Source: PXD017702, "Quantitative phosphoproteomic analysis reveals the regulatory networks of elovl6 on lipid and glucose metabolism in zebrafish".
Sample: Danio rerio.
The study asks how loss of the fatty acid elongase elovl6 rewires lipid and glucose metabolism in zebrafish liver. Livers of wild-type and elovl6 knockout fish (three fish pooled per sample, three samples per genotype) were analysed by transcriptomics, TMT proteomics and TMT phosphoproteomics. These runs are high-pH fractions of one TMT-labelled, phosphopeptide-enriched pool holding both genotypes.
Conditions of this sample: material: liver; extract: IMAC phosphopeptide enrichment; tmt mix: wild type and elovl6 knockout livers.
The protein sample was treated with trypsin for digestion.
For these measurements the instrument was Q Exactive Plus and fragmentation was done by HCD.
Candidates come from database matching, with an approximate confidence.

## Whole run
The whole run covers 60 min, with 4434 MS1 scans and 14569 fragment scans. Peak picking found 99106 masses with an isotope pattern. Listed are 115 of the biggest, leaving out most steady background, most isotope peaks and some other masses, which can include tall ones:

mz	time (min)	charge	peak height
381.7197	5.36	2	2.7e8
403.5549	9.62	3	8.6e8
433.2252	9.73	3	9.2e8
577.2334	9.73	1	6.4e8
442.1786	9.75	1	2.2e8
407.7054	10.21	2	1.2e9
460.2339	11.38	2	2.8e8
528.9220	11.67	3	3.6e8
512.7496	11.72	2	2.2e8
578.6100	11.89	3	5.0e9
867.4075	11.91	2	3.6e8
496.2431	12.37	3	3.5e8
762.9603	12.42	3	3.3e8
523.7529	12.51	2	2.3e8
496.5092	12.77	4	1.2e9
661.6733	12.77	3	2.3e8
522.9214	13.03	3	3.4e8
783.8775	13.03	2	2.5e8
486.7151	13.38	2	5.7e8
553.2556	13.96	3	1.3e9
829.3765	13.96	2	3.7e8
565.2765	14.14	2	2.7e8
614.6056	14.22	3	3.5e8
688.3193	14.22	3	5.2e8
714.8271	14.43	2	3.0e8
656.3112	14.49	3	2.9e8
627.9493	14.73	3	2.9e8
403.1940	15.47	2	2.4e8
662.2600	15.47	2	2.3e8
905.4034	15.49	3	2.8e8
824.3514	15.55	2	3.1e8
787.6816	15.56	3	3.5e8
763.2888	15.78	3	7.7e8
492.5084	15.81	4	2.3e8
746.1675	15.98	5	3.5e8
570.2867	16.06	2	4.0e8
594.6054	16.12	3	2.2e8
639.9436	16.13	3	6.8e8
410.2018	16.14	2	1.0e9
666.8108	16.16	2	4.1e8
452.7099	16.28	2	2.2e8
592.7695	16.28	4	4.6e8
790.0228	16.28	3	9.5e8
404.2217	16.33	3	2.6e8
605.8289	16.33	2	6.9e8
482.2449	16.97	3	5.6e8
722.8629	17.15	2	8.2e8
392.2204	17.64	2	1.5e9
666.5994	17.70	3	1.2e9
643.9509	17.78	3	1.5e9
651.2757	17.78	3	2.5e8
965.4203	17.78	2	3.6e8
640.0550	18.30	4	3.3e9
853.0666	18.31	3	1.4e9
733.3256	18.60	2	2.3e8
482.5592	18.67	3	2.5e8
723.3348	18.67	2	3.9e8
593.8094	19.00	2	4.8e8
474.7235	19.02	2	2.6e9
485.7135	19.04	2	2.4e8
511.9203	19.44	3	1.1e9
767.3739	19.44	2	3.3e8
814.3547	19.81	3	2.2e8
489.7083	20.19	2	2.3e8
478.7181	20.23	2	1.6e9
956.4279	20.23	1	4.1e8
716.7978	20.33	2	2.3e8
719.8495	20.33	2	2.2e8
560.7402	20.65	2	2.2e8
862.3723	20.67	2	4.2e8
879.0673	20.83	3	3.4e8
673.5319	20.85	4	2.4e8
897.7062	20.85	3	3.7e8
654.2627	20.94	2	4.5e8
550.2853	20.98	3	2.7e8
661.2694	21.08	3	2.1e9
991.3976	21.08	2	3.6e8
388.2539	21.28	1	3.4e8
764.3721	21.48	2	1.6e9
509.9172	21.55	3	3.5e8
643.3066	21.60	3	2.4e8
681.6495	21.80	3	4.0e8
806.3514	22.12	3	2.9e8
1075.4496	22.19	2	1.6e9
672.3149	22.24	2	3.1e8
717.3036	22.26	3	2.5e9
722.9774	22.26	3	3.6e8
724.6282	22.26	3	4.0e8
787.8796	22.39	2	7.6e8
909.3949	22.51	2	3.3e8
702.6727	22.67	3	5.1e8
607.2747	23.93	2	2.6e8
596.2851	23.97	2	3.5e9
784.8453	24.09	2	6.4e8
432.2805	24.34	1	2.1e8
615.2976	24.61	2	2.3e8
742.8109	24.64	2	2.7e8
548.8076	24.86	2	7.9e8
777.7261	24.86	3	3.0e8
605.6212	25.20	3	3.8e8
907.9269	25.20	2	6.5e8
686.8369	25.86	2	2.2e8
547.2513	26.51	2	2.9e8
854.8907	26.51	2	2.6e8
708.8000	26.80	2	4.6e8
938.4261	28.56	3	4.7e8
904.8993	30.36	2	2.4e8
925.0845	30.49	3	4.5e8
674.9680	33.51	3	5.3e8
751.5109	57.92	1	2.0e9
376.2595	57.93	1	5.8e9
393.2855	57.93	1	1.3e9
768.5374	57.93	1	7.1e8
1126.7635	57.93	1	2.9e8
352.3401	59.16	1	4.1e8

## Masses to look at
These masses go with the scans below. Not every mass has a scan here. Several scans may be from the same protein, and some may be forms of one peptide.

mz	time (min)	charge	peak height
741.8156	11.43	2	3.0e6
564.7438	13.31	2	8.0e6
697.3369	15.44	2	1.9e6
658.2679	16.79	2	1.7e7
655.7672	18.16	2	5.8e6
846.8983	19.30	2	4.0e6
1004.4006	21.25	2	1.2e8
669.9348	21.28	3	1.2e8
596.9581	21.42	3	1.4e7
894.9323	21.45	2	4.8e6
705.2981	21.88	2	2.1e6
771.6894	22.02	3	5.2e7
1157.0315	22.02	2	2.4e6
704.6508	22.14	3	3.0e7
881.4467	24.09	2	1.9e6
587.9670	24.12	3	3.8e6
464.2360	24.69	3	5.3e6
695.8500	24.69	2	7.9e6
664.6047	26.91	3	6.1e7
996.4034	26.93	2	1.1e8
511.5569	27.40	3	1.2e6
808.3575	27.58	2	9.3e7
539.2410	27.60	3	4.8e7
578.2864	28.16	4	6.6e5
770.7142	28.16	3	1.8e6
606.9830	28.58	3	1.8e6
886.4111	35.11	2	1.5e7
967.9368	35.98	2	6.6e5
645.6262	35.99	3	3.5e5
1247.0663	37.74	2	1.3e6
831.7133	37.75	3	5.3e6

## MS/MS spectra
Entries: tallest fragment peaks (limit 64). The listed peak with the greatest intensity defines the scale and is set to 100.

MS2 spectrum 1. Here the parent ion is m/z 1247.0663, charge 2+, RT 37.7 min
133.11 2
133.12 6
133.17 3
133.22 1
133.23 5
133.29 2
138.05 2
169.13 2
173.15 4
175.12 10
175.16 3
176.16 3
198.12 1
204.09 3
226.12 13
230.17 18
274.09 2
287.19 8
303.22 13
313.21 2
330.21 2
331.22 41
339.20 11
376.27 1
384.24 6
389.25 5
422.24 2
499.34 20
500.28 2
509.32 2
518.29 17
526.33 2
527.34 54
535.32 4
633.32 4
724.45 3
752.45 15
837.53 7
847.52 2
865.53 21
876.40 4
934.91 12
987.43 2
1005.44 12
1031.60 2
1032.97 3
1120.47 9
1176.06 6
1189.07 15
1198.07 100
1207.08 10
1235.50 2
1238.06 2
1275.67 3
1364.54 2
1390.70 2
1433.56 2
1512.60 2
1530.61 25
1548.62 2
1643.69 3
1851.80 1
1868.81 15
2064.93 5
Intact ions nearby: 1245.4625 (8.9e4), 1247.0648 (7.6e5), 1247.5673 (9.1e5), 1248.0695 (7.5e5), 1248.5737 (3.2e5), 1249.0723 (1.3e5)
Possible identities: {"[+229.1629]-TPVPQLPS[+79.9663]EDDENEDETLR": "99%"}
Source protein: Ephexin-1 isoform X1 (ngef, E7FDB4)
What each peak is: {"175.12": "y1", "389.25": "y3", "518.29": "y4", "633.32": "y5", "876.40": "y7", "1005.44": "y8", "1120.47": "y9", "1235.50": "y10", "1364.54": "y11", "331.22": "b1", "527.34": "b3", "752.45": "b5", "865.53": "b6", "500.28": "y4-18", "987.43": "y8-18", "1433.56": "y12-98", "1530.61": "y13-98", "1643.69": "y14-98", "1868.81": "y16-98", "934.91": "y16-98^2", "2064.93": "y18-98", "1032.97": "y18-98^2", "509.32": "b3-18", "847.52": "b6-18", "1031.60": "b8-98", "1275.67": "b10-98", "1390.70": "b11-98", "303.22": "a1", "499.34": "a3", "724.45": "a5", "837.53": "a6", "1198.07": "precursor-98^2", "1238.06": "precursor-18^2", "198.12": "int(PQ-28)", "226.12": "int(PQ)", "339.20": "int(PQL)", "422.24": "int(PVPQ)", "535.32": "int(PVPQL)", "230.17": "cleaved tag"}

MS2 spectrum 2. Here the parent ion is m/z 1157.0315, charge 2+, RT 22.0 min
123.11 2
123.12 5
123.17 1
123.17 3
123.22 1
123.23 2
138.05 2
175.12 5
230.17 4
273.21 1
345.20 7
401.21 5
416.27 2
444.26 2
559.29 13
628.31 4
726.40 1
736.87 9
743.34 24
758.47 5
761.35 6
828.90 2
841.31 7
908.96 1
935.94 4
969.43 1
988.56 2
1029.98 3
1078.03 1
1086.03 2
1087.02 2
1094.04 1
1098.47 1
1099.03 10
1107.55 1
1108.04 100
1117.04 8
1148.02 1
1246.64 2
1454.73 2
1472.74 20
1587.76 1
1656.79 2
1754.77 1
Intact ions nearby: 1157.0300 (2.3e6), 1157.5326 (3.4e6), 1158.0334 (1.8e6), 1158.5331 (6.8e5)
Possible identities: {"[+229.1629]-DVDS[+79.9663]DPEEETEK[+229.1629]PER": "99%"}
Source protein: Ankyrin-3 isoform X15 (ank3b, A0AC58GWZ0)
What each peak is: {"175.12": "y1", "401.21": "y3", "758.47": "y4", "988.56": "y6", "1246.64": "y8", "1472.74": "y10", "736.87": "y10^2", "1587.76": "y11", "1754.77": "y12", "345.20": "b1", "444.26": "b2", "559.29": "b3", "841.31": "b5", "1454.73": "y10-18", "1656.79": "y12-98", "828.90": "y12-98^2", "935.94": "y14-98^2", "628.31": "b4-98", "743.34": "b5-98", "969.43": "b7-98", "1098.47": "b8-98", "416.27": "a2", "1108.04": "precursor-98^2", "1148.02": "precursor-18^2", "230.17": "cleaved tag"}

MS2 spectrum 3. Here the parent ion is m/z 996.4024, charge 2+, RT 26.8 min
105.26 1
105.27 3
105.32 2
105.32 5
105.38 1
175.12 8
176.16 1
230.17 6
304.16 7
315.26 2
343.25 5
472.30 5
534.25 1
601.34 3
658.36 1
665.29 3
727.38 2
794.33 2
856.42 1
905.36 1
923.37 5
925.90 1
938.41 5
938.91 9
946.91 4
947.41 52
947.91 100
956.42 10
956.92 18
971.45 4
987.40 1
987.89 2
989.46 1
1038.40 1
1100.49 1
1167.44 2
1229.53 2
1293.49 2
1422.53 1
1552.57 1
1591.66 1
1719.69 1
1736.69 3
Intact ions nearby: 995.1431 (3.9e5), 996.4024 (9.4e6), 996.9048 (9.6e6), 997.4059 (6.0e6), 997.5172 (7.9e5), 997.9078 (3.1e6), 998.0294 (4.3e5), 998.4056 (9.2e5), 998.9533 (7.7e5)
Possible identities: {"[+229.1629]-LEEGS[+79.9663]EDEEMTEER": "99%"}
Source protein: Ankyrin-3 isoform X15 (ank3b, A0AC58GWZ0)
What each peak is: {"175.12": "y1", "304.16": "y2", "534.25": "y4", "665.29": "y5", "794.33": "y6", "923.37": "y7", "1038.40": "y8", "1167.44": "y9", "343.25": "b1", "472.30": "b2", "601.34": "b3", "658.36": "b4", "905.36": "y7-18", "1293.49": "y11-98", "1422.53": "y12-98", "727.38": "b5-98", "856.42": "b6-98", "971.45": "b7-98", "1100.49": "b8-98", "1229.53": "b9-98", "1719.69": "b13-98", "315.26": "a1", "947.41": "precursor-98^2", "987.40": "precursor-18^2", "987.89": "precursor-17^2", "230.17": "cleaved tag", "947.91": "precursor-98^2 M+1"}

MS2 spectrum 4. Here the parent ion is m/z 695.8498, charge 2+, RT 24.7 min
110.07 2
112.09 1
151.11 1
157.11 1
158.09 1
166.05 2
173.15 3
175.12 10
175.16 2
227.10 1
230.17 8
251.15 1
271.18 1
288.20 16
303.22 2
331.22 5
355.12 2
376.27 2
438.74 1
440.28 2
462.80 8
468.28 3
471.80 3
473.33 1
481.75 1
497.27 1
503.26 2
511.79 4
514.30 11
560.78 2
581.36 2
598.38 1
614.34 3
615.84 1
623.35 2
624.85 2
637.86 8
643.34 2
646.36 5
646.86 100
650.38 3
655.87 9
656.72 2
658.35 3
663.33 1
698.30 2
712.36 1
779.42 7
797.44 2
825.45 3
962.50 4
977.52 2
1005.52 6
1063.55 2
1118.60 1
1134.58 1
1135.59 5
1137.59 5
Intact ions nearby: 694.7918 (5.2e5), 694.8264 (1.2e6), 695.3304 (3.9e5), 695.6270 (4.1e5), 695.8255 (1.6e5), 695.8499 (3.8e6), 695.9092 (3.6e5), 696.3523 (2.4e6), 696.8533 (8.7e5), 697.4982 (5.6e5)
Possible identities: {"[+229.1629]-THLS[+79.9663]EPELR": "99%"}
Source protein: Mitogen-activated protein kinase kinase kinase 11 isoform X1 (LOC101886393, A0AC58G2F2)
What each peak is: {"175.12": "y1", "288.20": "y2", "514.30": "y4", "643.34": "y5", "331.22": "b1", "468.28": "b2", "581.36": "b3", "157.11": "y1-18", "158.09": "y1-17", "271.18": "y2-17", "497.27": "y4-17", "712.36": "y6-98", "825.45": "y7-98", "962.50": "y8-98", "481.75": "y8-98^2", "650.38": "b4-98", "779.42": "b5-98", "438.74": "b6-98^2", "1005.52": "b7-98", "503.26": "b7-98^2", "1118.60": "b8-98", "303.22": "a1", "440.28": "a2", "646.86": "precursor-98^2", "227.10": "int(EP)", "251.15": "int(HL)", "110.07": "immonium H", "112.09": "immonium R-17", "230.17": "cleaved tag"}

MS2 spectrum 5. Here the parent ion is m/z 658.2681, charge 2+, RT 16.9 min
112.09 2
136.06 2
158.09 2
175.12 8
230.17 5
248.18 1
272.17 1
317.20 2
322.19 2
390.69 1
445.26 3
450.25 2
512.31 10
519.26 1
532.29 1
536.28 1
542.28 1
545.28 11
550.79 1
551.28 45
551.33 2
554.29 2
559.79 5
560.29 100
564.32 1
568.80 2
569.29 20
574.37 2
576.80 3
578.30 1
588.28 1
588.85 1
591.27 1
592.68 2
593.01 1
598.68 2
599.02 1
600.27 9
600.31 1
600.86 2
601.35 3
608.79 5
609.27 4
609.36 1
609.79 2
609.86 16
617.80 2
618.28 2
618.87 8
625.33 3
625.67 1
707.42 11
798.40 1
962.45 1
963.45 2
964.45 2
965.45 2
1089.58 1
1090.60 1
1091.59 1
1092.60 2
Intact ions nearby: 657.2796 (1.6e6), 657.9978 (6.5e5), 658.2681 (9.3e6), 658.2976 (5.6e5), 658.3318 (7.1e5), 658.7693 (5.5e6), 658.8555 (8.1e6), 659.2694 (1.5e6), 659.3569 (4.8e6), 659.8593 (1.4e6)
Possible identities: {"[+229.1629]-SQSS[+79.9663]S[+79.9663]QFR": "85%"}
Source protein: Serine/threonine protein phosphatase 2A regulatory subunit (ppp2r5eb, Q7ZUQ2)
What each peak is: {"175.12": "y1", "322.19": "y2", "450.25": "y3", "317.20": "b1", "445.26": "b2", "532.29": "b3", "158.09": "y1-17", "519.26": "y4-98", "609.27": "precursor-98^2", "112.09": "immonium R-17", "230.17": "cleaved tag"}

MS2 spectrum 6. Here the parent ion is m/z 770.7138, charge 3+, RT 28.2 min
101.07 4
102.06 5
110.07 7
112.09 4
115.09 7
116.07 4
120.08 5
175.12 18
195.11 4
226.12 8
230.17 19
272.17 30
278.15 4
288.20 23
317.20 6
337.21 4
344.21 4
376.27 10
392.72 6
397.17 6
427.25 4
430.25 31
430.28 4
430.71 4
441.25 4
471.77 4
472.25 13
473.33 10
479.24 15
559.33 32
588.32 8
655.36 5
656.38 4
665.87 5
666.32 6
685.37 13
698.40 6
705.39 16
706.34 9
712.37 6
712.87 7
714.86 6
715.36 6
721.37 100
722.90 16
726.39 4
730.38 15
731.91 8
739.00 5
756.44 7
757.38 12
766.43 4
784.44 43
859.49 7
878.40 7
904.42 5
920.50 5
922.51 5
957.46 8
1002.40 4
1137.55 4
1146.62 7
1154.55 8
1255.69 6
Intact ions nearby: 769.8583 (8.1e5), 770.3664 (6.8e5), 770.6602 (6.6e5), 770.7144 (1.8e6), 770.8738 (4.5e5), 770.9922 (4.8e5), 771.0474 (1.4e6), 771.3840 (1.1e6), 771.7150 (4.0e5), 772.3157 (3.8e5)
Possible identities: {"[+229.1629]-SLEPQPPPPT[+79.9663]PPPRAS[+79.9663]PR": "99%"}
Source protein: Mitogen-activated protein kinase kinase kinase 11 isoform X1 (LOC101886393, A0AC58G2F2)
What each peak is: {"175.12": "y1", "272.17": "y2", "430.71": "y7^2", "957.46": "y8", "479.24": "y8^2", "317.20": "b1", "430.28": "b2", "559.33": "b3", "656.38": "b4", "784.44": "b5", "859.49": "y8-98", "430.25": "y8-98^2", "1137.55": "y10-98", "714.86": "y13-98^2", "766.43": "b5-18", "1255.69": "b10-98", "756.44": "a5", "101.07": "immonium Q", "102.06": "immonium E", "112.09": "immonium R-17", "230.17": "cleaved tag", "715.36": "y13-98^2 M+1"}

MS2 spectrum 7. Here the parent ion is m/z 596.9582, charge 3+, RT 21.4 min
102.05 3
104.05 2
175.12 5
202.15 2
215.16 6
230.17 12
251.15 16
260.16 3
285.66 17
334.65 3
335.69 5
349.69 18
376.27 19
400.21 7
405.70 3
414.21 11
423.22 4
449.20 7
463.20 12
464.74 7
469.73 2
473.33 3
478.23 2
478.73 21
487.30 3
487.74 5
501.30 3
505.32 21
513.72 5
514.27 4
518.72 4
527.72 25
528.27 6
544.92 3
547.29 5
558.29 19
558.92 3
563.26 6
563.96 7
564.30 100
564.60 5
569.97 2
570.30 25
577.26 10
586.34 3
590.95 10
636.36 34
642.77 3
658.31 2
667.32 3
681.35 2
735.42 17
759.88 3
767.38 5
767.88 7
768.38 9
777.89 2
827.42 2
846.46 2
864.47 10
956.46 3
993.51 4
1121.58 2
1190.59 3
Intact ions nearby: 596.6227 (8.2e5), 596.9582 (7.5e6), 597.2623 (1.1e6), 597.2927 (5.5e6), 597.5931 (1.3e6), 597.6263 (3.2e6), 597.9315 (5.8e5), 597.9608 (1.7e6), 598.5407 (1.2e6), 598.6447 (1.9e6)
Possible identities: {"[+229.1629]-RDS[+79.9663]QEEVMEK[+229.1629]": "99%"}
Source protein: BCL2 interacting protein 3 like b (bnip3lb, Q58EQ7)
What each peak is: {"376.27": "y1", "505.32": "y2", "636.36": "y3", "735.42": "y4", "864.47": "y5", "993.51": "y6", "1121.58": "y7", "501.30": "b2", "251.15": "b2^2", "334.65": "b3^2", "463.20": "b5^2", "527.72": "b6^2", "577.26": "b7^2", "642.77": "b8^2", "487.30": "y2-18", "846.46": "y5-18", "1190.59": "y8-98", "285.66": "b3-98^2", "349.69": "b4-98^2", "827.42": "b5-98", "414.21": "b5-98^2", "956.46": "b6-98", "478.73": "b6-98^2", "518.72": "b6-18^2", "528.27": "b7-98^2", "658.31": "b9-98^2", "564.30": "precursor-98^3", "590.95": "precursor-18^3", "102.05": "immonium E", "104.05": "immonium M", "230.17": "cleaved tag"}

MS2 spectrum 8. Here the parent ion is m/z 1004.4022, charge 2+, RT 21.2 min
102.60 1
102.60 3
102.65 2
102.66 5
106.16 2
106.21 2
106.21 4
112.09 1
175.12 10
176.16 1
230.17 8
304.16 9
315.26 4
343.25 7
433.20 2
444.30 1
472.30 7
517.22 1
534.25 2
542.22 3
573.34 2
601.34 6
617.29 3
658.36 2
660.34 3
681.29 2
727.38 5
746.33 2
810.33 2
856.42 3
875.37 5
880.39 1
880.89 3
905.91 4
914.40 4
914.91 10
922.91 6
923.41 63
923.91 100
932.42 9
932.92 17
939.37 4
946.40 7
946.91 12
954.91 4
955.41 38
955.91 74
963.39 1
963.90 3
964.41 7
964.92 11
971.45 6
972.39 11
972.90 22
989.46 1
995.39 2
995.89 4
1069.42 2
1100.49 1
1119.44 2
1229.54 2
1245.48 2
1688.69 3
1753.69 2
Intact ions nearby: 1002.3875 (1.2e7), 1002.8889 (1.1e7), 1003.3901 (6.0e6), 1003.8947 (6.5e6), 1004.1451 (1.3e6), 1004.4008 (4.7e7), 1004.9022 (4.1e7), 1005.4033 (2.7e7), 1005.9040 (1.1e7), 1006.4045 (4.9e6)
Compared with scan 3, the neutral mass is about 16.00 Da heavier. Recurring here: scan 3's b1, b2, b3, b4, y1, y2 and y4. Shifted by that mass: scan 3's y5 to 681.29, y6 to 810.33, y7 to 939.37.
Possible identities: {"[+229.1629]-LEEGS[+79.9663]EDEEM[+15.9949]TEER": "99%"}
Source protein: Ankyrin-3 isoform X15 (ank3b, A0AC58GWZ0)
What each peak is: {"175.12": "y1", "304.16": "y2", "433.20": "y3", "534.25": "y4", "681.29": "y5", "810.33": "y6", "939.37": "y7", "343.25": "b1", "472.30": "b2", "601.34": "b3", "658.36": "b4", "1069.42": "b7", "517.22": "y4-17", "617.29": "y5-64", "746.33": "y6-64", "875.37": "y7-64", "1119.44": "y9-64", "727.38": "b5-98", "856.42": "b6-98", "971.45": "b7-98", "1100.49": "b8-98", "1229.54": "b9-98", "315.26": "a1", "444.30": "a2", "573.34": "a3", "955.41": "precursor-98^2", "995.39": "precursor-18^2", "995.89": "precursor-17^2", "112.09": "immonium R-17", "230.17": "cleaved tag", "955.91": "precursor-98^2 M+1"}

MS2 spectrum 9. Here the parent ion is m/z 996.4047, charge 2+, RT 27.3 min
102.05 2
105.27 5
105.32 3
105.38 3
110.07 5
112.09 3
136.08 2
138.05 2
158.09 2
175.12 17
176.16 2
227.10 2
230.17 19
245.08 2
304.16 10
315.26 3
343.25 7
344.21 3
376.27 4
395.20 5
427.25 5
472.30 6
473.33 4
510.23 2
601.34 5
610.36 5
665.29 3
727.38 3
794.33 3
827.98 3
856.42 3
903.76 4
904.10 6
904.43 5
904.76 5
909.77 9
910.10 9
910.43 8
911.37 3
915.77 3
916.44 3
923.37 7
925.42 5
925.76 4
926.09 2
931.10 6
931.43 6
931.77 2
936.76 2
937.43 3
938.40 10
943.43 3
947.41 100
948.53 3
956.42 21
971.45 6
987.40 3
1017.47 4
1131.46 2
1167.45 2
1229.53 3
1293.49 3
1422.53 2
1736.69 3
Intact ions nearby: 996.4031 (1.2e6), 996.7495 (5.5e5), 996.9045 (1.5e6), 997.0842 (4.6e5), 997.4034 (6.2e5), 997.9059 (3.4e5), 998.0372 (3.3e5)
Same precursor as scan 3. Recurring here: scan 3's b2, b3, y1, y2, y5, y6, y7 and y9.
Possible identities: {"[+229.1629]-LEEGS[+79.9663]EDEEMTEER": "99%"}
Source protein: Ankyrin-3 isoform X15 (ank3b, A0AC58GWZ0)
What each peak is: {"175.12": "y1", "304.16": "y2", "665.29": "y5", "794.33": "y6", "923.37": "y7", "1167.45": "y9", "343.25": "b1", "472.30": "b2", "601.34": "b3", "158.09": "y1-17", "1293.49": "y11-98", "1422.53": "y12-98", "727.38": "b5-98", "856.42": "b6-98", "971.45": "b7-98", "1229.53": "b9-98", "315.26": "a1", "947.41": "precursor-98^2", "987.40": "precursor-18^2", "245.08": "int(ED)", "102.05": "immonium E", "112.09": "immonium R-17", "230.17": "cleaved tag"}

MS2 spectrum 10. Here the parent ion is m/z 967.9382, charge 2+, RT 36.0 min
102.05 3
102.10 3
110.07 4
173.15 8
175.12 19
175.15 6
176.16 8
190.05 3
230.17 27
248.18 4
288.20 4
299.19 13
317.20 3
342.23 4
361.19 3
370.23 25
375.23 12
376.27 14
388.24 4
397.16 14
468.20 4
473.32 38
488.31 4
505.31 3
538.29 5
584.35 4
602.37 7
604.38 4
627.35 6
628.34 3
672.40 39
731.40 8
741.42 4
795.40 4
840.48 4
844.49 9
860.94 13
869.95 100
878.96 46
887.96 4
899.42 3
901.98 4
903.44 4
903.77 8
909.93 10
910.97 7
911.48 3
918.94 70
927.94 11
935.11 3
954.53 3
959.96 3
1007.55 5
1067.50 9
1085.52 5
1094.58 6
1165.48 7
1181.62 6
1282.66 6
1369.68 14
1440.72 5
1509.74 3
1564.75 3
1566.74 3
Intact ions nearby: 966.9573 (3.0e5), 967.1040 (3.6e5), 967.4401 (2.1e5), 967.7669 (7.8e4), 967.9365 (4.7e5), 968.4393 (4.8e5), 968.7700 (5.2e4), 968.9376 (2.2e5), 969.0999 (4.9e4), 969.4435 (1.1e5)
Possible identities: {"[+229.1629]-S[+79.9663]APC[+57.0215]SANVS[+79.9663]PSLSLR": "99%"}
Source protein: Mitogen-activated protein kinase kinase kinase 11 isoform X1 (LOC101886393, A0AC58G2F2)
What each peak is: {"175.12": "y1", "288.20": "y2", "375.23": "y3", "488.31": "y4", "672.40": "y6", "397.16": "b1", "468.20": "b2", "741.42": "y7-98", "840.48": "y8-98", "954.53": "y9-98", "1369.68": "y13-98", "1440.72": "y14-98", "370.23": "b2-98", "899.42": "b7-98", "1165.48": "b9-98", "918.94": "precursor-98^2", "230.17": "cleaved tag"}

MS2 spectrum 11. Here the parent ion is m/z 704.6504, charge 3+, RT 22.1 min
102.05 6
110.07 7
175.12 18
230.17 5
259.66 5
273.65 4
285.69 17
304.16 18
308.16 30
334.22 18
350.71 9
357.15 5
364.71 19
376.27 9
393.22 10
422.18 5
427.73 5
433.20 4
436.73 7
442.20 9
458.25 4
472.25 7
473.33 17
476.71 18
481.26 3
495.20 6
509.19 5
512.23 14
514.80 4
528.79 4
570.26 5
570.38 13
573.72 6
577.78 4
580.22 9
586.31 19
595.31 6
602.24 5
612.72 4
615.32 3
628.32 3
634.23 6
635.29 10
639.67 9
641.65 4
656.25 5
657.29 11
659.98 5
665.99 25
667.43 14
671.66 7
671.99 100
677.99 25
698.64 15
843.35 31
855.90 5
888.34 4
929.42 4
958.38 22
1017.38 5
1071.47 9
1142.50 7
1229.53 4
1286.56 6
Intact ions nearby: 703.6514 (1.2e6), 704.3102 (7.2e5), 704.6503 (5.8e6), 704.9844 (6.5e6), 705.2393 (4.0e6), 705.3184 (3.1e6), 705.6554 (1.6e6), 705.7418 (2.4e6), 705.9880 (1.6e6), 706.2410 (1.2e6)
Possible identities: {"[+229.1629]-RC[+57.0215]S[+79.9663]LGSALDGESHEER": "99%"}
Source protein: Cysteine protease atg4da-like (atg4db, A0AC58J0Y5)
What each peak is: {"175.12": "y1", "304.16": "y2", "433.20": "y3", "570.26": "y4", "657.29": "y5", "843.35": "y7", "422.18": "y7^2", "958.38": "y8", "1071.47": "y9", "1142.50": "y10", "1229.53": "y11", "1286.56": "y12", "273.65": "b2^2", "357.15": "b3^2", "442.20": "b5^2", "577.78": "b8^2", "635.29": "b9^2", "615.32": "b3-98", "308.16": "b3-98^2", "364.71": "b4-98^2", "393.22": "b5-98^2", "436.73": "b6-98^2", "476.71": "b6-18^2", "472.25": "b7-98^2", "512.23": "b7-18^2", "528.79": "b8-98^2", "586.31": "b9-98^2", "855.90": "b14-98^2", "671.99": "precursor-98^3", "698.64": "precursor-18^3", "102.05": "immonium E", "110.07": "immonium H", "230.17": "cleaved tag"}

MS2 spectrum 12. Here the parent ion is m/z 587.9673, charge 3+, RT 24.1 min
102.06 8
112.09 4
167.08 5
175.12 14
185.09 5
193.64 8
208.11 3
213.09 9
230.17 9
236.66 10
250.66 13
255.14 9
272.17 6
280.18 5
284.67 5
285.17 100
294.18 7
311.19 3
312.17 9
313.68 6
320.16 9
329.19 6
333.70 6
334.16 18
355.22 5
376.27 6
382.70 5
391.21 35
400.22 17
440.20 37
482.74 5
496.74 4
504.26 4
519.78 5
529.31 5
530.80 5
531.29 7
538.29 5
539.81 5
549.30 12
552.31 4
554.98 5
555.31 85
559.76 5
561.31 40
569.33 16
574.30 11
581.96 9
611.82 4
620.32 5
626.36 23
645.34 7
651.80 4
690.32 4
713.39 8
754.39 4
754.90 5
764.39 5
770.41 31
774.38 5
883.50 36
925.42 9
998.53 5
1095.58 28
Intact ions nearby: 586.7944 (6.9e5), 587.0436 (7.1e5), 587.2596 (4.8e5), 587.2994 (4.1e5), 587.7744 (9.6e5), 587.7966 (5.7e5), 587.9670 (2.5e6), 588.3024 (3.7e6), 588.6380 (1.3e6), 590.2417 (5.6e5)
Possible identities: {"[+229.1629]-RNS[+79.9663]PDLGSPSIGPR": "99%"}
Source protein: Mitogen-activated protein kinase kinase kinase 11 isoform X1 (LOC101886393, A0AC58G2F2)
What each peak is: {"175.12": "y1", "272.17": "y2", "329.19": "y3", "529.31": "y5", "626.36": "y6", "313.68": "y6^2", "713.39": "y7", "770.41": "y8", "883.50": "y9", "998.53": "y10", "1095.58": "y11", "193.64": "b1^2", "250.66": "b2^2", "334.16": "b3^2", "440.20": "b5^2", "496.74": "b6^2", "255.14": "y2-17", "312.17": "y3-17", "569.33": "b3-98", "285.17": "b3-98^2", "333.70": "b4-98^2", "391.21": "b5-98^2", "519.78": "b8-98^2", "559.76": "b8-18^2", "611.82": "b10-98^2", "651.80": "b10-18^2", "555.31": "precursor-98^3", "581.96": "precursor-18^3", "167.08": "int(SP-18)", "185.09": "int(SP)", "213.09": "int(PD)", "112.09": "immonium R-17", "230.17": "cleaved tag"}

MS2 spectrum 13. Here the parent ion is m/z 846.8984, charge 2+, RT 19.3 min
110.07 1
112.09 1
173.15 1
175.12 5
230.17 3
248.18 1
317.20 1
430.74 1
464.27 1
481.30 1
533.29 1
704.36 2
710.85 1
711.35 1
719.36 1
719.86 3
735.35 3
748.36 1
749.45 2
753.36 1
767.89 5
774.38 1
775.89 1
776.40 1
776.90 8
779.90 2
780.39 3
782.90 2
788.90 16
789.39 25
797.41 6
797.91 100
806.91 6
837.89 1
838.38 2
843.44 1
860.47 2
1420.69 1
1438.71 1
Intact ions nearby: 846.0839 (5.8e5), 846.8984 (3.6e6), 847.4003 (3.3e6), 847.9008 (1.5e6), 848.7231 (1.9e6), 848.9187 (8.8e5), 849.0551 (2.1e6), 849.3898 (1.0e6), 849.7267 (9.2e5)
Possible identities: {"[+229.1629]-SFS[+79.9663]SDRSNTLNR": "75%", "[+229.1629]-SFSS[+79.9663]DRSNTLNR": "20%"}
Source protein: Ankyrin-3 isoform X15 (ank3b, A0AC58GWZ0)
What each peak is under the best match: {"175.12": "y1", "704.36": "y6", "860.47": "y7", "430.74": "y7^2", "317.20": "b1", "464.27": "b2", "843.44": "y7-17", "533.29": "b3-98", "735.35": "b5-98", "1420.69": "b11-98", "710.85": "b11-98^2", "797.91": "precursor-98^2", "837.89": "precursor-18^2", "838.38": "precursor-17^2", "112.09": "immonium R-17", "230.17": "cleaved tag", "711.35": "b11-98^2 M+1"}

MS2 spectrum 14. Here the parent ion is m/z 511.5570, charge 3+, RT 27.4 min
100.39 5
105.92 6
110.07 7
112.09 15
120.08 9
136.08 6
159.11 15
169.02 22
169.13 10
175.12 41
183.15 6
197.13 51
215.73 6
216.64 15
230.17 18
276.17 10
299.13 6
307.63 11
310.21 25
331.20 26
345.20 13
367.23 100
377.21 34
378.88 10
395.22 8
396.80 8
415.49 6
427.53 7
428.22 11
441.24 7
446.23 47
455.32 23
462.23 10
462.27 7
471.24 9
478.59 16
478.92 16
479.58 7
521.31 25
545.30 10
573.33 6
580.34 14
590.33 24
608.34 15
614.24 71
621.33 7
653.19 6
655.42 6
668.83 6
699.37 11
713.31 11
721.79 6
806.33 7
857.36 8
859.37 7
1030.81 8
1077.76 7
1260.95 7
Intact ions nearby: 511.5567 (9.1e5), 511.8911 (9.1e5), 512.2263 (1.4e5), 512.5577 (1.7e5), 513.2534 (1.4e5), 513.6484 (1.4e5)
Possible identities: unknown

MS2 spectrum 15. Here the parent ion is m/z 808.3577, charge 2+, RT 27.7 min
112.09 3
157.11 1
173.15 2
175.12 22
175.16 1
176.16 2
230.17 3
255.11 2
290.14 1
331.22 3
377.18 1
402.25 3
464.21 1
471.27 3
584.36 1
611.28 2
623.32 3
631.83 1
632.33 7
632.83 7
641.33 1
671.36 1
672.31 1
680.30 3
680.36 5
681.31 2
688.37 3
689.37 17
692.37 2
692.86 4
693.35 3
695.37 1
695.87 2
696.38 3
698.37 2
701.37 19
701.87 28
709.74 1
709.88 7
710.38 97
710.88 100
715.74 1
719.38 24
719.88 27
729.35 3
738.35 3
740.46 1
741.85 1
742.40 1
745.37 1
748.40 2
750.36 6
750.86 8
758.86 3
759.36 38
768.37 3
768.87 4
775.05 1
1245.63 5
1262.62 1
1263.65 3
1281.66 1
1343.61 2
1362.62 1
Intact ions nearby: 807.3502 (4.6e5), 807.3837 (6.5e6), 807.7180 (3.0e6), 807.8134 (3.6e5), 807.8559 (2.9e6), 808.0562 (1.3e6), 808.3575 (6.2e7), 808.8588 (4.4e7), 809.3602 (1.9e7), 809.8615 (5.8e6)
Possible identities: {"[+229.1629]-TAS[+79.9663]LRS[+79.9663]FSSDR": "99%"}
Source protein: Ankyrin-3 isoform X15 (ank3b, A0AC58GWZ0)
What each peak is: {"175.12": "y1", "290.14": "y2", "377.18": "y3", "464.21": "y4", "611.28": "y5", "331.22": "b1", "402.25": "b2", "157.11": "y1-18", "680.30": "y6-98", "471.27": "b3-98", "584.36": "b4-98", "740.46": "b5-98", "1343.61": "b10-98", "672.31": "b10-98^2", "759.36": "precursor-98^2", "112.09": "immonium R-17", "230.17": "cleaved tag"}

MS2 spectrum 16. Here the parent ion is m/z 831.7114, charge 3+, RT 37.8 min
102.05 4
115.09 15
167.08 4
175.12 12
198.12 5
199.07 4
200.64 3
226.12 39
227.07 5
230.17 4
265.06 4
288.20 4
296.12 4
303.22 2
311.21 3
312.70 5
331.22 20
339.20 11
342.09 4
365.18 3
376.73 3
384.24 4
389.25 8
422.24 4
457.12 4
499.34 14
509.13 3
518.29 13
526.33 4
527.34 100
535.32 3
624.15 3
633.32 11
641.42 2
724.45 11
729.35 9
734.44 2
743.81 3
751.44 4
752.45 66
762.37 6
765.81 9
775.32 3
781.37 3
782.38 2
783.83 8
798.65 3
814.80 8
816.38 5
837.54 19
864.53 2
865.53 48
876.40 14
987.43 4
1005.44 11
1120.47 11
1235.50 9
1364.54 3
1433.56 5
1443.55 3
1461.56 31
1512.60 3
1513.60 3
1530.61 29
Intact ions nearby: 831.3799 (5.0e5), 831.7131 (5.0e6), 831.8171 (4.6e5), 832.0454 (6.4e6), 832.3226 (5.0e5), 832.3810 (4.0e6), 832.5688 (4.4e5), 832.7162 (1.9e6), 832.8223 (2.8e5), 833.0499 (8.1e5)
Same neutral mass as scan 1, in a different charge state and at about the same time. Shared peaks include that scan's y3, y4, y5, y7, y8, y9, y10 and y11.
Possible identities: {"[+229.1629]-TPVPQLPS[+79.9663]EDDENEDETLR": "99%"}
Source protein: Ephexin-1 isoform X1 (ngef, E7FDB4)
What each peak is: {"175.12": "y1", "288.20": "y2", "389.25": "y3", "518.29": "y4", "633.32": "y5", "762.37": "y6", "876.40": "y7", "1005.44": "y8", "1120.47": "y9", "1235.50": "y10", "1364.54": "y11", "814.80": "y13^2", "331.22": "b1", "527.34": "b3", "752.45": "b5", "865.53": "b6", "987.43": "y8-18", "1433.56": "y12-98", "1530.61": "y13-98", "765.81": "y13-98^2", "734.44": "b5-18", "303.22": "a1", "499.34": "a3", "724.45": "a5", "837.54": "a6", "198.12": "int(PQ-28)", "226.12": "int(PQ)", "265.06": "int(PS[+79.9663])", "339.20": "int(PQL)", "422.24": "int(PVPQ)", "509.13": "int(PS[+79.9663]ED)", "535.32": "int(PVPQL)", "624.15": "int(PS[+79.9663]EDD)", "102.05": "immonium E", "230.17": "cleaved tag"}

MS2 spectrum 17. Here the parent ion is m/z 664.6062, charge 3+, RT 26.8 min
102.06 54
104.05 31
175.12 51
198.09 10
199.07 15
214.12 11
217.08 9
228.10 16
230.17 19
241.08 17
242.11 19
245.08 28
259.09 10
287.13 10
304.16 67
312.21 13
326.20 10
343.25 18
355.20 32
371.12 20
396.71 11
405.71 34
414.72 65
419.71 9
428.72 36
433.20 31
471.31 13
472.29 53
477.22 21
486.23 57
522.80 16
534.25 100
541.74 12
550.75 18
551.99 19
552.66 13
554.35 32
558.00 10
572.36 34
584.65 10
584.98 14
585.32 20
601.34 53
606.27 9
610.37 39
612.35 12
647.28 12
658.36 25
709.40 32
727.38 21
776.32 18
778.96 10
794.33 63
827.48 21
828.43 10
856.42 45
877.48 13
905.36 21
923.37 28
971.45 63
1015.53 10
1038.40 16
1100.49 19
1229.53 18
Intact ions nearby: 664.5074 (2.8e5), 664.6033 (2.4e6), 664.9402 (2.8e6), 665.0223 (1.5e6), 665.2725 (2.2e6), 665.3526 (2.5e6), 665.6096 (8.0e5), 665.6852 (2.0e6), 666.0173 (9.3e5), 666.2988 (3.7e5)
Same neutral mass as scan 9, in a different charge state and at about the same time. Recurring here: that scan's b1, b2, b3, y1, y2, y6 and y7.
Possible identities: {"[+229.1629]-LEEGS[+79.9663]EDEEMTEER": "99%"}
Source protein: Ankyrin-3 isoform X15 (ank3b, A0AC58GWZ0)
What each peak is: {"175.12": "y1", "304.16": "y2", "433.20": "y3", "534.25": "y4", "794.33": "y6", "923.37": "y7", "1038.40": "y8", "343.25": "b1", "472.29": "b2", "601.34": "b3", "658.36": "b4", "287.13": "y2-17", "647.28": "y5-18", "776.32": "y6-18", "905.36": "y7-18", "727.38": "b5-98", "856.42": "b6-98", "971.45": "b7-98", "1100.49": "b8-98", "1229.53": "b9-98", "217.08": "int(ED-28)", "241.08": "int(EE-18)", "245.08": "int(ED)", "259.09": "int(EE)", "102.06": "immonium E", "104.05": "immonium M", "230.17": "cleaved tag"}

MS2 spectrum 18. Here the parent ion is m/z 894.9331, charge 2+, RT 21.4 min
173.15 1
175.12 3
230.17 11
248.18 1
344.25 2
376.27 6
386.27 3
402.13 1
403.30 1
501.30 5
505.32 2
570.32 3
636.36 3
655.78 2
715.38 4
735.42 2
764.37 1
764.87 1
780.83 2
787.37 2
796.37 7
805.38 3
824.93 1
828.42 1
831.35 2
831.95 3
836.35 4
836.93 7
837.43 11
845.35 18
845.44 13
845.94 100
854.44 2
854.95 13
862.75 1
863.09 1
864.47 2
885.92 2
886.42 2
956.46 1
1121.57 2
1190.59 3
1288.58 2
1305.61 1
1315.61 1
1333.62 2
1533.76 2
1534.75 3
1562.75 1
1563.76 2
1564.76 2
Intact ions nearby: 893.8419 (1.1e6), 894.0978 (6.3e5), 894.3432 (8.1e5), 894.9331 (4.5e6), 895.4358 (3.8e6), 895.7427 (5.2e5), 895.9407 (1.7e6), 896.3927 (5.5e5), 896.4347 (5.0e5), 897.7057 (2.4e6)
The same neutral mass as scan 7, at another charge and at about the same time. The peaks in common include that scan's b2, y1, y2, y3, y4, y5 and y7.
Possible identities: {"[+229.1629]-RDS[+79.9663]QEEVMEK[+229.1629]": "99%"}
Source protein: BCL2 interacting protein 3 like b (bnip3lb, Q58EQ7)
What each peak is: {"376.27": "y1", "505.32": "y2", "636.36": "y3", "735.42": "y4", "864.47": "y5", "1121.57": "y7", "386.27": "b1", "501.30": "b2", "1190.59": "y8-98", "1305.61": "y9-98", "570.32": "b3-98", "956.46": "b6-98", "1315.61": "b9-98", "845.94": "precursor-98^2", "885.92": "precursor-18^2", "886.42": "precursor-17^2", "230.17": "cleaved tag"}

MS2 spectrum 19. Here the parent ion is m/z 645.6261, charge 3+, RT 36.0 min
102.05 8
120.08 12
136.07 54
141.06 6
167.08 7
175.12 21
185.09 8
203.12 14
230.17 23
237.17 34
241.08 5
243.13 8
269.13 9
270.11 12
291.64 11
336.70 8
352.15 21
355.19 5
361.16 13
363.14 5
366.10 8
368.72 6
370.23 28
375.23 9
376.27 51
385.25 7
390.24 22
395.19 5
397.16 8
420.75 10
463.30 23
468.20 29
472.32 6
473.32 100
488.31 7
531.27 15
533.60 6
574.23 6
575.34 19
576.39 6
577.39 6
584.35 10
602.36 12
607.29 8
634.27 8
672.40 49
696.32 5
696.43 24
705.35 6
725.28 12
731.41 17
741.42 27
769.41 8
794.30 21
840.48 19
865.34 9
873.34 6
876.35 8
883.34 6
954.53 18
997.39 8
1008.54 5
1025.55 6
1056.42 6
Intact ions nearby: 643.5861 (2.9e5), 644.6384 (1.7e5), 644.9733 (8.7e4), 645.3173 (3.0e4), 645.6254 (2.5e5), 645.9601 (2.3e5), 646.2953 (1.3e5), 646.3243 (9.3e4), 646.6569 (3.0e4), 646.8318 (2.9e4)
Same neutral mass as scan 10, at another charge and at about the same time. Recurring here: that scan's b1, b2, y1, y3, y4 and y6.
Possible identities: {"[+229.1629]-S[+79.9663]APC[+57.0215]SANVS[+79.9663]PSLSLR": "99%"}
Source protein: Mitogen-activated protein kinase kinase kinase 11 isoform X1 (LOC101886393, A0AC58G2F2)
What each peak is: {"175.12": "y1", "375.23": "y3", "488.31": "y4", "575.34": "y5", "672.40": "y6", "336.70": "y6^2", "397.16": "b1", "468.20": "b2", "725.28": "b4", "883.34": "b6", "997.39": "b7", "741.42": "y7-98", "840.48": "y8-98", "420.75": "y8-98^2", "954.53": "y9-98", "1025.55": "y10-98", "370.23": "b2-98", "794.30": "b5-18", "865.34": "b6-18", "230.17": "cleaved tag"}

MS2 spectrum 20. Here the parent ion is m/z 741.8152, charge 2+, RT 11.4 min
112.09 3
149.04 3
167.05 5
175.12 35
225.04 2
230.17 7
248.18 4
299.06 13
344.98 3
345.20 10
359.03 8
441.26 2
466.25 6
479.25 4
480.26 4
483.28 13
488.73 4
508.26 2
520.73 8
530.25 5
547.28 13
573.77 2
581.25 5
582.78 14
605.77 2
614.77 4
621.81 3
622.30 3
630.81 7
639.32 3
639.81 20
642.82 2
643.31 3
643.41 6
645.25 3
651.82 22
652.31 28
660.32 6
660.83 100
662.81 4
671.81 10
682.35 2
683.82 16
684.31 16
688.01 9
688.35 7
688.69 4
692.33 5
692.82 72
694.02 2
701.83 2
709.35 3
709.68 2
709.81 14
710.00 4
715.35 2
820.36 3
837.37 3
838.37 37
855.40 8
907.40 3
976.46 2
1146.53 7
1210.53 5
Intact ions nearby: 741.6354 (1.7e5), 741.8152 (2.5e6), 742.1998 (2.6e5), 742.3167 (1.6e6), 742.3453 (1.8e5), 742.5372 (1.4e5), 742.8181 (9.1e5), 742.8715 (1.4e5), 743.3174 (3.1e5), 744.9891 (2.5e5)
Possible identities: {"[+229.1629]-DYNTDS[+79.9663]M[+15.9949]RR": "99%"}
Source protein: Ankyrin-3 isoform X15 (ank3b, A0AC58GWZ0)
What each peak is: {"175.12": "y1", "645.25": "y4", "345.20": "b1", "508.26": "b2", "622.30": "b3", "838.37": "b5", "547.28": "y4-98", "581.25": "y4-64", "520.73": "y8-98^2", "820.36": "b5-18", "907.40": "b6-98", "1210.53": "b8-98", "605.77": "b8-98^2", "480.26": "a2", "692.82": "precursor-98^2", "709.81": "precursor-64^2", "112.09": "immonium R-17", "230.17": "cleaved tag"}

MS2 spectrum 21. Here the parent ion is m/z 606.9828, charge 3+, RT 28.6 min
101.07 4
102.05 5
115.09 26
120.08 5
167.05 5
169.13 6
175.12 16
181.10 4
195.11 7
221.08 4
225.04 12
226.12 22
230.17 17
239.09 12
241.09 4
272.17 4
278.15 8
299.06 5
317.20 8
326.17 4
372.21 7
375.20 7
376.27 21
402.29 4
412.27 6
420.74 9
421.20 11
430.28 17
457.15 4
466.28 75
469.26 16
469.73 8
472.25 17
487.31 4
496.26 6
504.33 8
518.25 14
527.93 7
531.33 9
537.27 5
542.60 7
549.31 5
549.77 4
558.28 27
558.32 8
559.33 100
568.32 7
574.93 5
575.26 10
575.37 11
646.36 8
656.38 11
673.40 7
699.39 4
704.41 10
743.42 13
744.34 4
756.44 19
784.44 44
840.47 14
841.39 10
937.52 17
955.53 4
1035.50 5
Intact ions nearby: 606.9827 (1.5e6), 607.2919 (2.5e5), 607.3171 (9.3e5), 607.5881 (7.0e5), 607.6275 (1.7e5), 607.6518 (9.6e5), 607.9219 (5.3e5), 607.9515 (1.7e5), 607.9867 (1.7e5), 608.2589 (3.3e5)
Relative to scan 6, the neutral mass is about 491.19 Da lighter. Shared peaks include that scan's b1, b2, b3, b4, b5, y1 and y2. Shifted by that mass: scan 6's y8 to 466.28 (y4 here).
Possible identities: {"[+229.1629]-SLEPQPPPPT[+79.9663]PPPR": "99%"}
Source protein: Mitogen-activated protein kinase kinase kinase 11 isoform X1 (LOC101886393, A0AC58G2F2)
What each peak is: {"175.12": "y1", "272.17": "y2", "466.28": "y4", "744.34": "y6", "841.39": "y7", "421.20": "y7^2", "1035.50": "y9", "518.25": "y9^2", "317.20": "b1", "430.28": "b2", "559.33": "b3", "656.38": "b4", "784.44": "b5", "549.31": "y5-98", "646.36": "y6-98", "743.42": "y7-98", "372.21": "y7-98^2", "840.47": "y8-98", "420.74": "y8-98^2", "937.52": "y9-98", "469.26": "y9-98^2", "412.27": "b2-18", "402.29": "a2", "531.33": "a3", "756.44": "a5", "195.11": "int(PP)", "226.12": "int(PQ)", "101.07": "immonium Q", "102.05": "immonium E", "230.17": "cleaved tag"}

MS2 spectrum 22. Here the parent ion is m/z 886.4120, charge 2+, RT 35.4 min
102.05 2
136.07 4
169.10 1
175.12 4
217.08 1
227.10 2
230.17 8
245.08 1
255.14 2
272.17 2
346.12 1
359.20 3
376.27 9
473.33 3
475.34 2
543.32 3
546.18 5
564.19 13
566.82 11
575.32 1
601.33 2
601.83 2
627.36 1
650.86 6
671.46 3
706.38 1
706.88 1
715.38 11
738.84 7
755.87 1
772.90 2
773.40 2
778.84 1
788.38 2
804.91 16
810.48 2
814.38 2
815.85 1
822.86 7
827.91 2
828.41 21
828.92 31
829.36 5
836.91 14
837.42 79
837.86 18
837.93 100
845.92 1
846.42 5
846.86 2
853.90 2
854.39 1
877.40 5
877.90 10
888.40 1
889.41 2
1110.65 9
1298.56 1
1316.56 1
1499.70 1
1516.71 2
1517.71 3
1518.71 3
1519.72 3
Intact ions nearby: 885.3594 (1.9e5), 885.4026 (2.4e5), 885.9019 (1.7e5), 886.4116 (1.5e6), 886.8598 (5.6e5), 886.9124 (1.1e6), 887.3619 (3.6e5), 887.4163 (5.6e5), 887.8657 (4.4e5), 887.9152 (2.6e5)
Possible identities: unassigned

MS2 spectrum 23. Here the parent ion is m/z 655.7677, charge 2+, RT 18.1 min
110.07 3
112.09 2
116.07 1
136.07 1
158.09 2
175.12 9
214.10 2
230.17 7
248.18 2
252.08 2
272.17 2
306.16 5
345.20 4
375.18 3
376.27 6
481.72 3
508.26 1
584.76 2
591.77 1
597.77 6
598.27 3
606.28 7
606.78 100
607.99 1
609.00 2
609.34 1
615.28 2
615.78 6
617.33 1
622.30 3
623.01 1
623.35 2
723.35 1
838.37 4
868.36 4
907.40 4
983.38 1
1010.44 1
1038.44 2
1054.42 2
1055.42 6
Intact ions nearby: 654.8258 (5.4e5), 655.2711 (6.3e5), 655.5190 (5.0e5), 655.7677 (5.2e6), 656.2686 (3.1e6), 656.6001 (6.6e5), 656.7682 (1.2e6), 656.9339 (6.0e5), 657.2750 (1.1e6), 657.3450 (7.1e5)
Relative to scan 20, the neutral mass is about 172.10 Da lighter. The peaks in common include scan 20's b1, b2, b3, b5 and y1.
Possible identities: {"[+229.1629]-DYNTDS[+79.9663]MR": "99%"}
Source protein: Ankyrin-3 isoform X15 (ank3b, A0AC58GWZ0)
What each peak is: {"175.12": "y1", "306.16": "y2", "345.20": "b1", "508.26": "b2", "622.30": "b3", "723.35": "b4", "838.37": "b5", "158.09": "y1-17", "375.18": "y3-98", "868.36": "y7-98", "907.40": "b6-98", "1038.44": "b7-98", "606.78": "precursor-98^2", "112.09": "immonium R-17", "136.07": "immonium Y", "230.17": "cleaved tag"}

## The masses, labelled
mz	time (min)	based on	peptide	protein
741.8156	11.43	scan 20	[+229.1629]-DYNTDS[+79.9663]M[+15.9949]RR	ank3b
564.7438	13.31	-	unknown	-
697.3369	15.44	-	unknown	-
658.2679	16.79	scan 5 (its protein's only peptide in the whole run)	[+229.1629]-SQSS[+79.9663]S[+79.9663]QFR	ppp2r5eb (rests on one peptide)
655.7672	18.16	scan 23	[+229.1629]-DYNTDS[+79.9663]MR	ank3b
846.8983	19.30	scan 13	[+229.1629]-SFS[+79.9663]SDRSNTLNR (site uncertain)	ank3b
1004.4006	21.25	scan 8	[+229.1629]-LEEGS[+79.9663]EDEEM[+15.9949]TEER	ank3b
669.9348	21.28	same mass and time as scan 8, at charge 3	[+229.1629]-LEEGS[+79.9663]EDEEM[+15.9949]TEER	ank3b
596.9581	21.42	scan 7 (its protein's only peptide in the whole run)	[+229.1629]-RDS[+79.9663]QEEVMEK[+229.1629]	bnip3lb (rests on one peptide)
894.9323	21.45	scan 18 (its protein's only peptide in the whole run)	[+229.1629]-RDS[+79.9663]QEEVMEK[+229.1629]	bnip3lb (rests on one peptide)
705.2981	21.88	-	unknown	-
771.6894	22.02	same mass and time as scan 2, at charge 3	[+229.1629]-DVDS[+79.9663]DPEEETEK[+229.1629]PER	ank3b
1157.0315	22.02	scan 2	[+229.1629]-DVDS[+79.9663]DPEEETEK[+229.1629]PER	ank3b
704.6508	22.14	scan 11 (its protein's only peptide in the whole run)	[+229.1629]-RC[+57.0215]S[+79.9663]LGSALDGESHEER	atg4db (rests on one peptide)
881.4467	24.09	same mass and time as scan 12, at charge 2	[+229.1629]-RNS[+79.9663]PDLGSPSIGPR	Mitogen-activated protein kinase kinase kinase 11 isoform X1 (A0AC58G2F2)
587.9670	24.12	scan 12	[+229.1629]-RNS[+79.9663]PDLGSPSIGPR	Mitogen-activated protein kinase kinase kinase 11 isoform X1 (A0AC58G2F2)
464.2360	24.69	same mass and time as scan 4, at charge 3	[+229.1629]-THLS[+79.9663]EPELR	Mitogen-activated protein kinase kinase kinase 11 isoform X1 (A0AC58G2F2)
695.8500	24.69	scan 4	[+229.1629]-THLS[+79.9663]EPELR	Mitogen-activated protein kinase kinase kinase 11 isoform X1 (A0AC58G2F2)
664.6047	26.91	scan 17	[+229.1629]-LEEGS[+79.9663]EDEEMTEER	ank3b
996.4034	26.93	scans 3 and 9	[+229.1629]-LEEGS[+79.9663]EDEEMTEER	ank3b
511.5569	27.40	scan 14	unknown	-
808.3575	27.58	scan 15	[+229.1629]-TAS[+79.9663]LRS[+79.9663]FSSDR	ank3b
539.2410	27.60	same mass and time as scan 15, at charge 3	[+229.1629]-TAS[+79.9663]LRS[+79.9663]FSSDR	ank3b
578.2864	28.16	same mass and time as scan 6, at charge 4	[+229.1629]-SLEPQPPPPT[+79.9663]PPPRAS[+79.9663]PR	Mitogen-activated protein kinase kinase kinase 11 isoform X1 (A0AC58G2F2)
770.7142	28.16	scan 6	[+229.1629]-SLEPQPPPPT[+79.9663]PPPRAS[+79.9663]PR	Mitogen-activated protein kinase kinase kinase 11 isoform X1 (A0AC58G2F2)
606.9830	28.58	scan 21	[+229.1629]-SLEPQPPPPT[+79.9663]PPPR	Mitogen-activated protein kinase kinase kinase 11 isoform X1 (A0AC58G2F2)
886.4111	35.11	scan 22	unknown	-
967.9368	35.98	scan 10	[+229.1629]-S[+79.9663]APC[+57.0215]SANVS[+79.9663]PSLSLR	Mitogen-activated protein kinase kinase kinase 11 isoform X1 (A0AC58G2F2)
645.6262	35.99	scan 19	[+229.1629]-S[+79.9663]APC[+57.0215]SANVS[+79.9663]PSLSLR	Mitogen-activated protein kinase kinase kinase 11 isoform X1 (A0AC58G2F2)
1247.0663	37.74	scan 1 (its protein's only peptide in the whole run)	[+229.1629]-TPVPQLPS[+79.9663]EDDENEDETLR	ngef (rests on one peptide)
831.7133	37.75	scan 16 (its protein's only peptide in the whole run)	[+229.1629]-TPVPQLPS[+79.9663]EDDENEDETLR	ngef (rests on one peptide)

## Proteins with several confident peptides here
- Scans 2, 3, 8, 9, 13, 15, 17, 20 and 23: 6 peptides of Ankyrin-3 isoform X15 (ank3b, A0AC58GWZ0). These scans cover residues 917-933, 960-968, 1459-1473 and 1779-1792 of its 2035 residues.
- Scans 4, 6, 10, 12, 19 and 21: 5 peptides of Mitogen-activated protein kinase kinase kinase 11 isoform X1 (LOC101886393, A0AC58G2F2). These scans cover residues 513-526, 671-688, 696-704 and 924-938 of its 987 residues.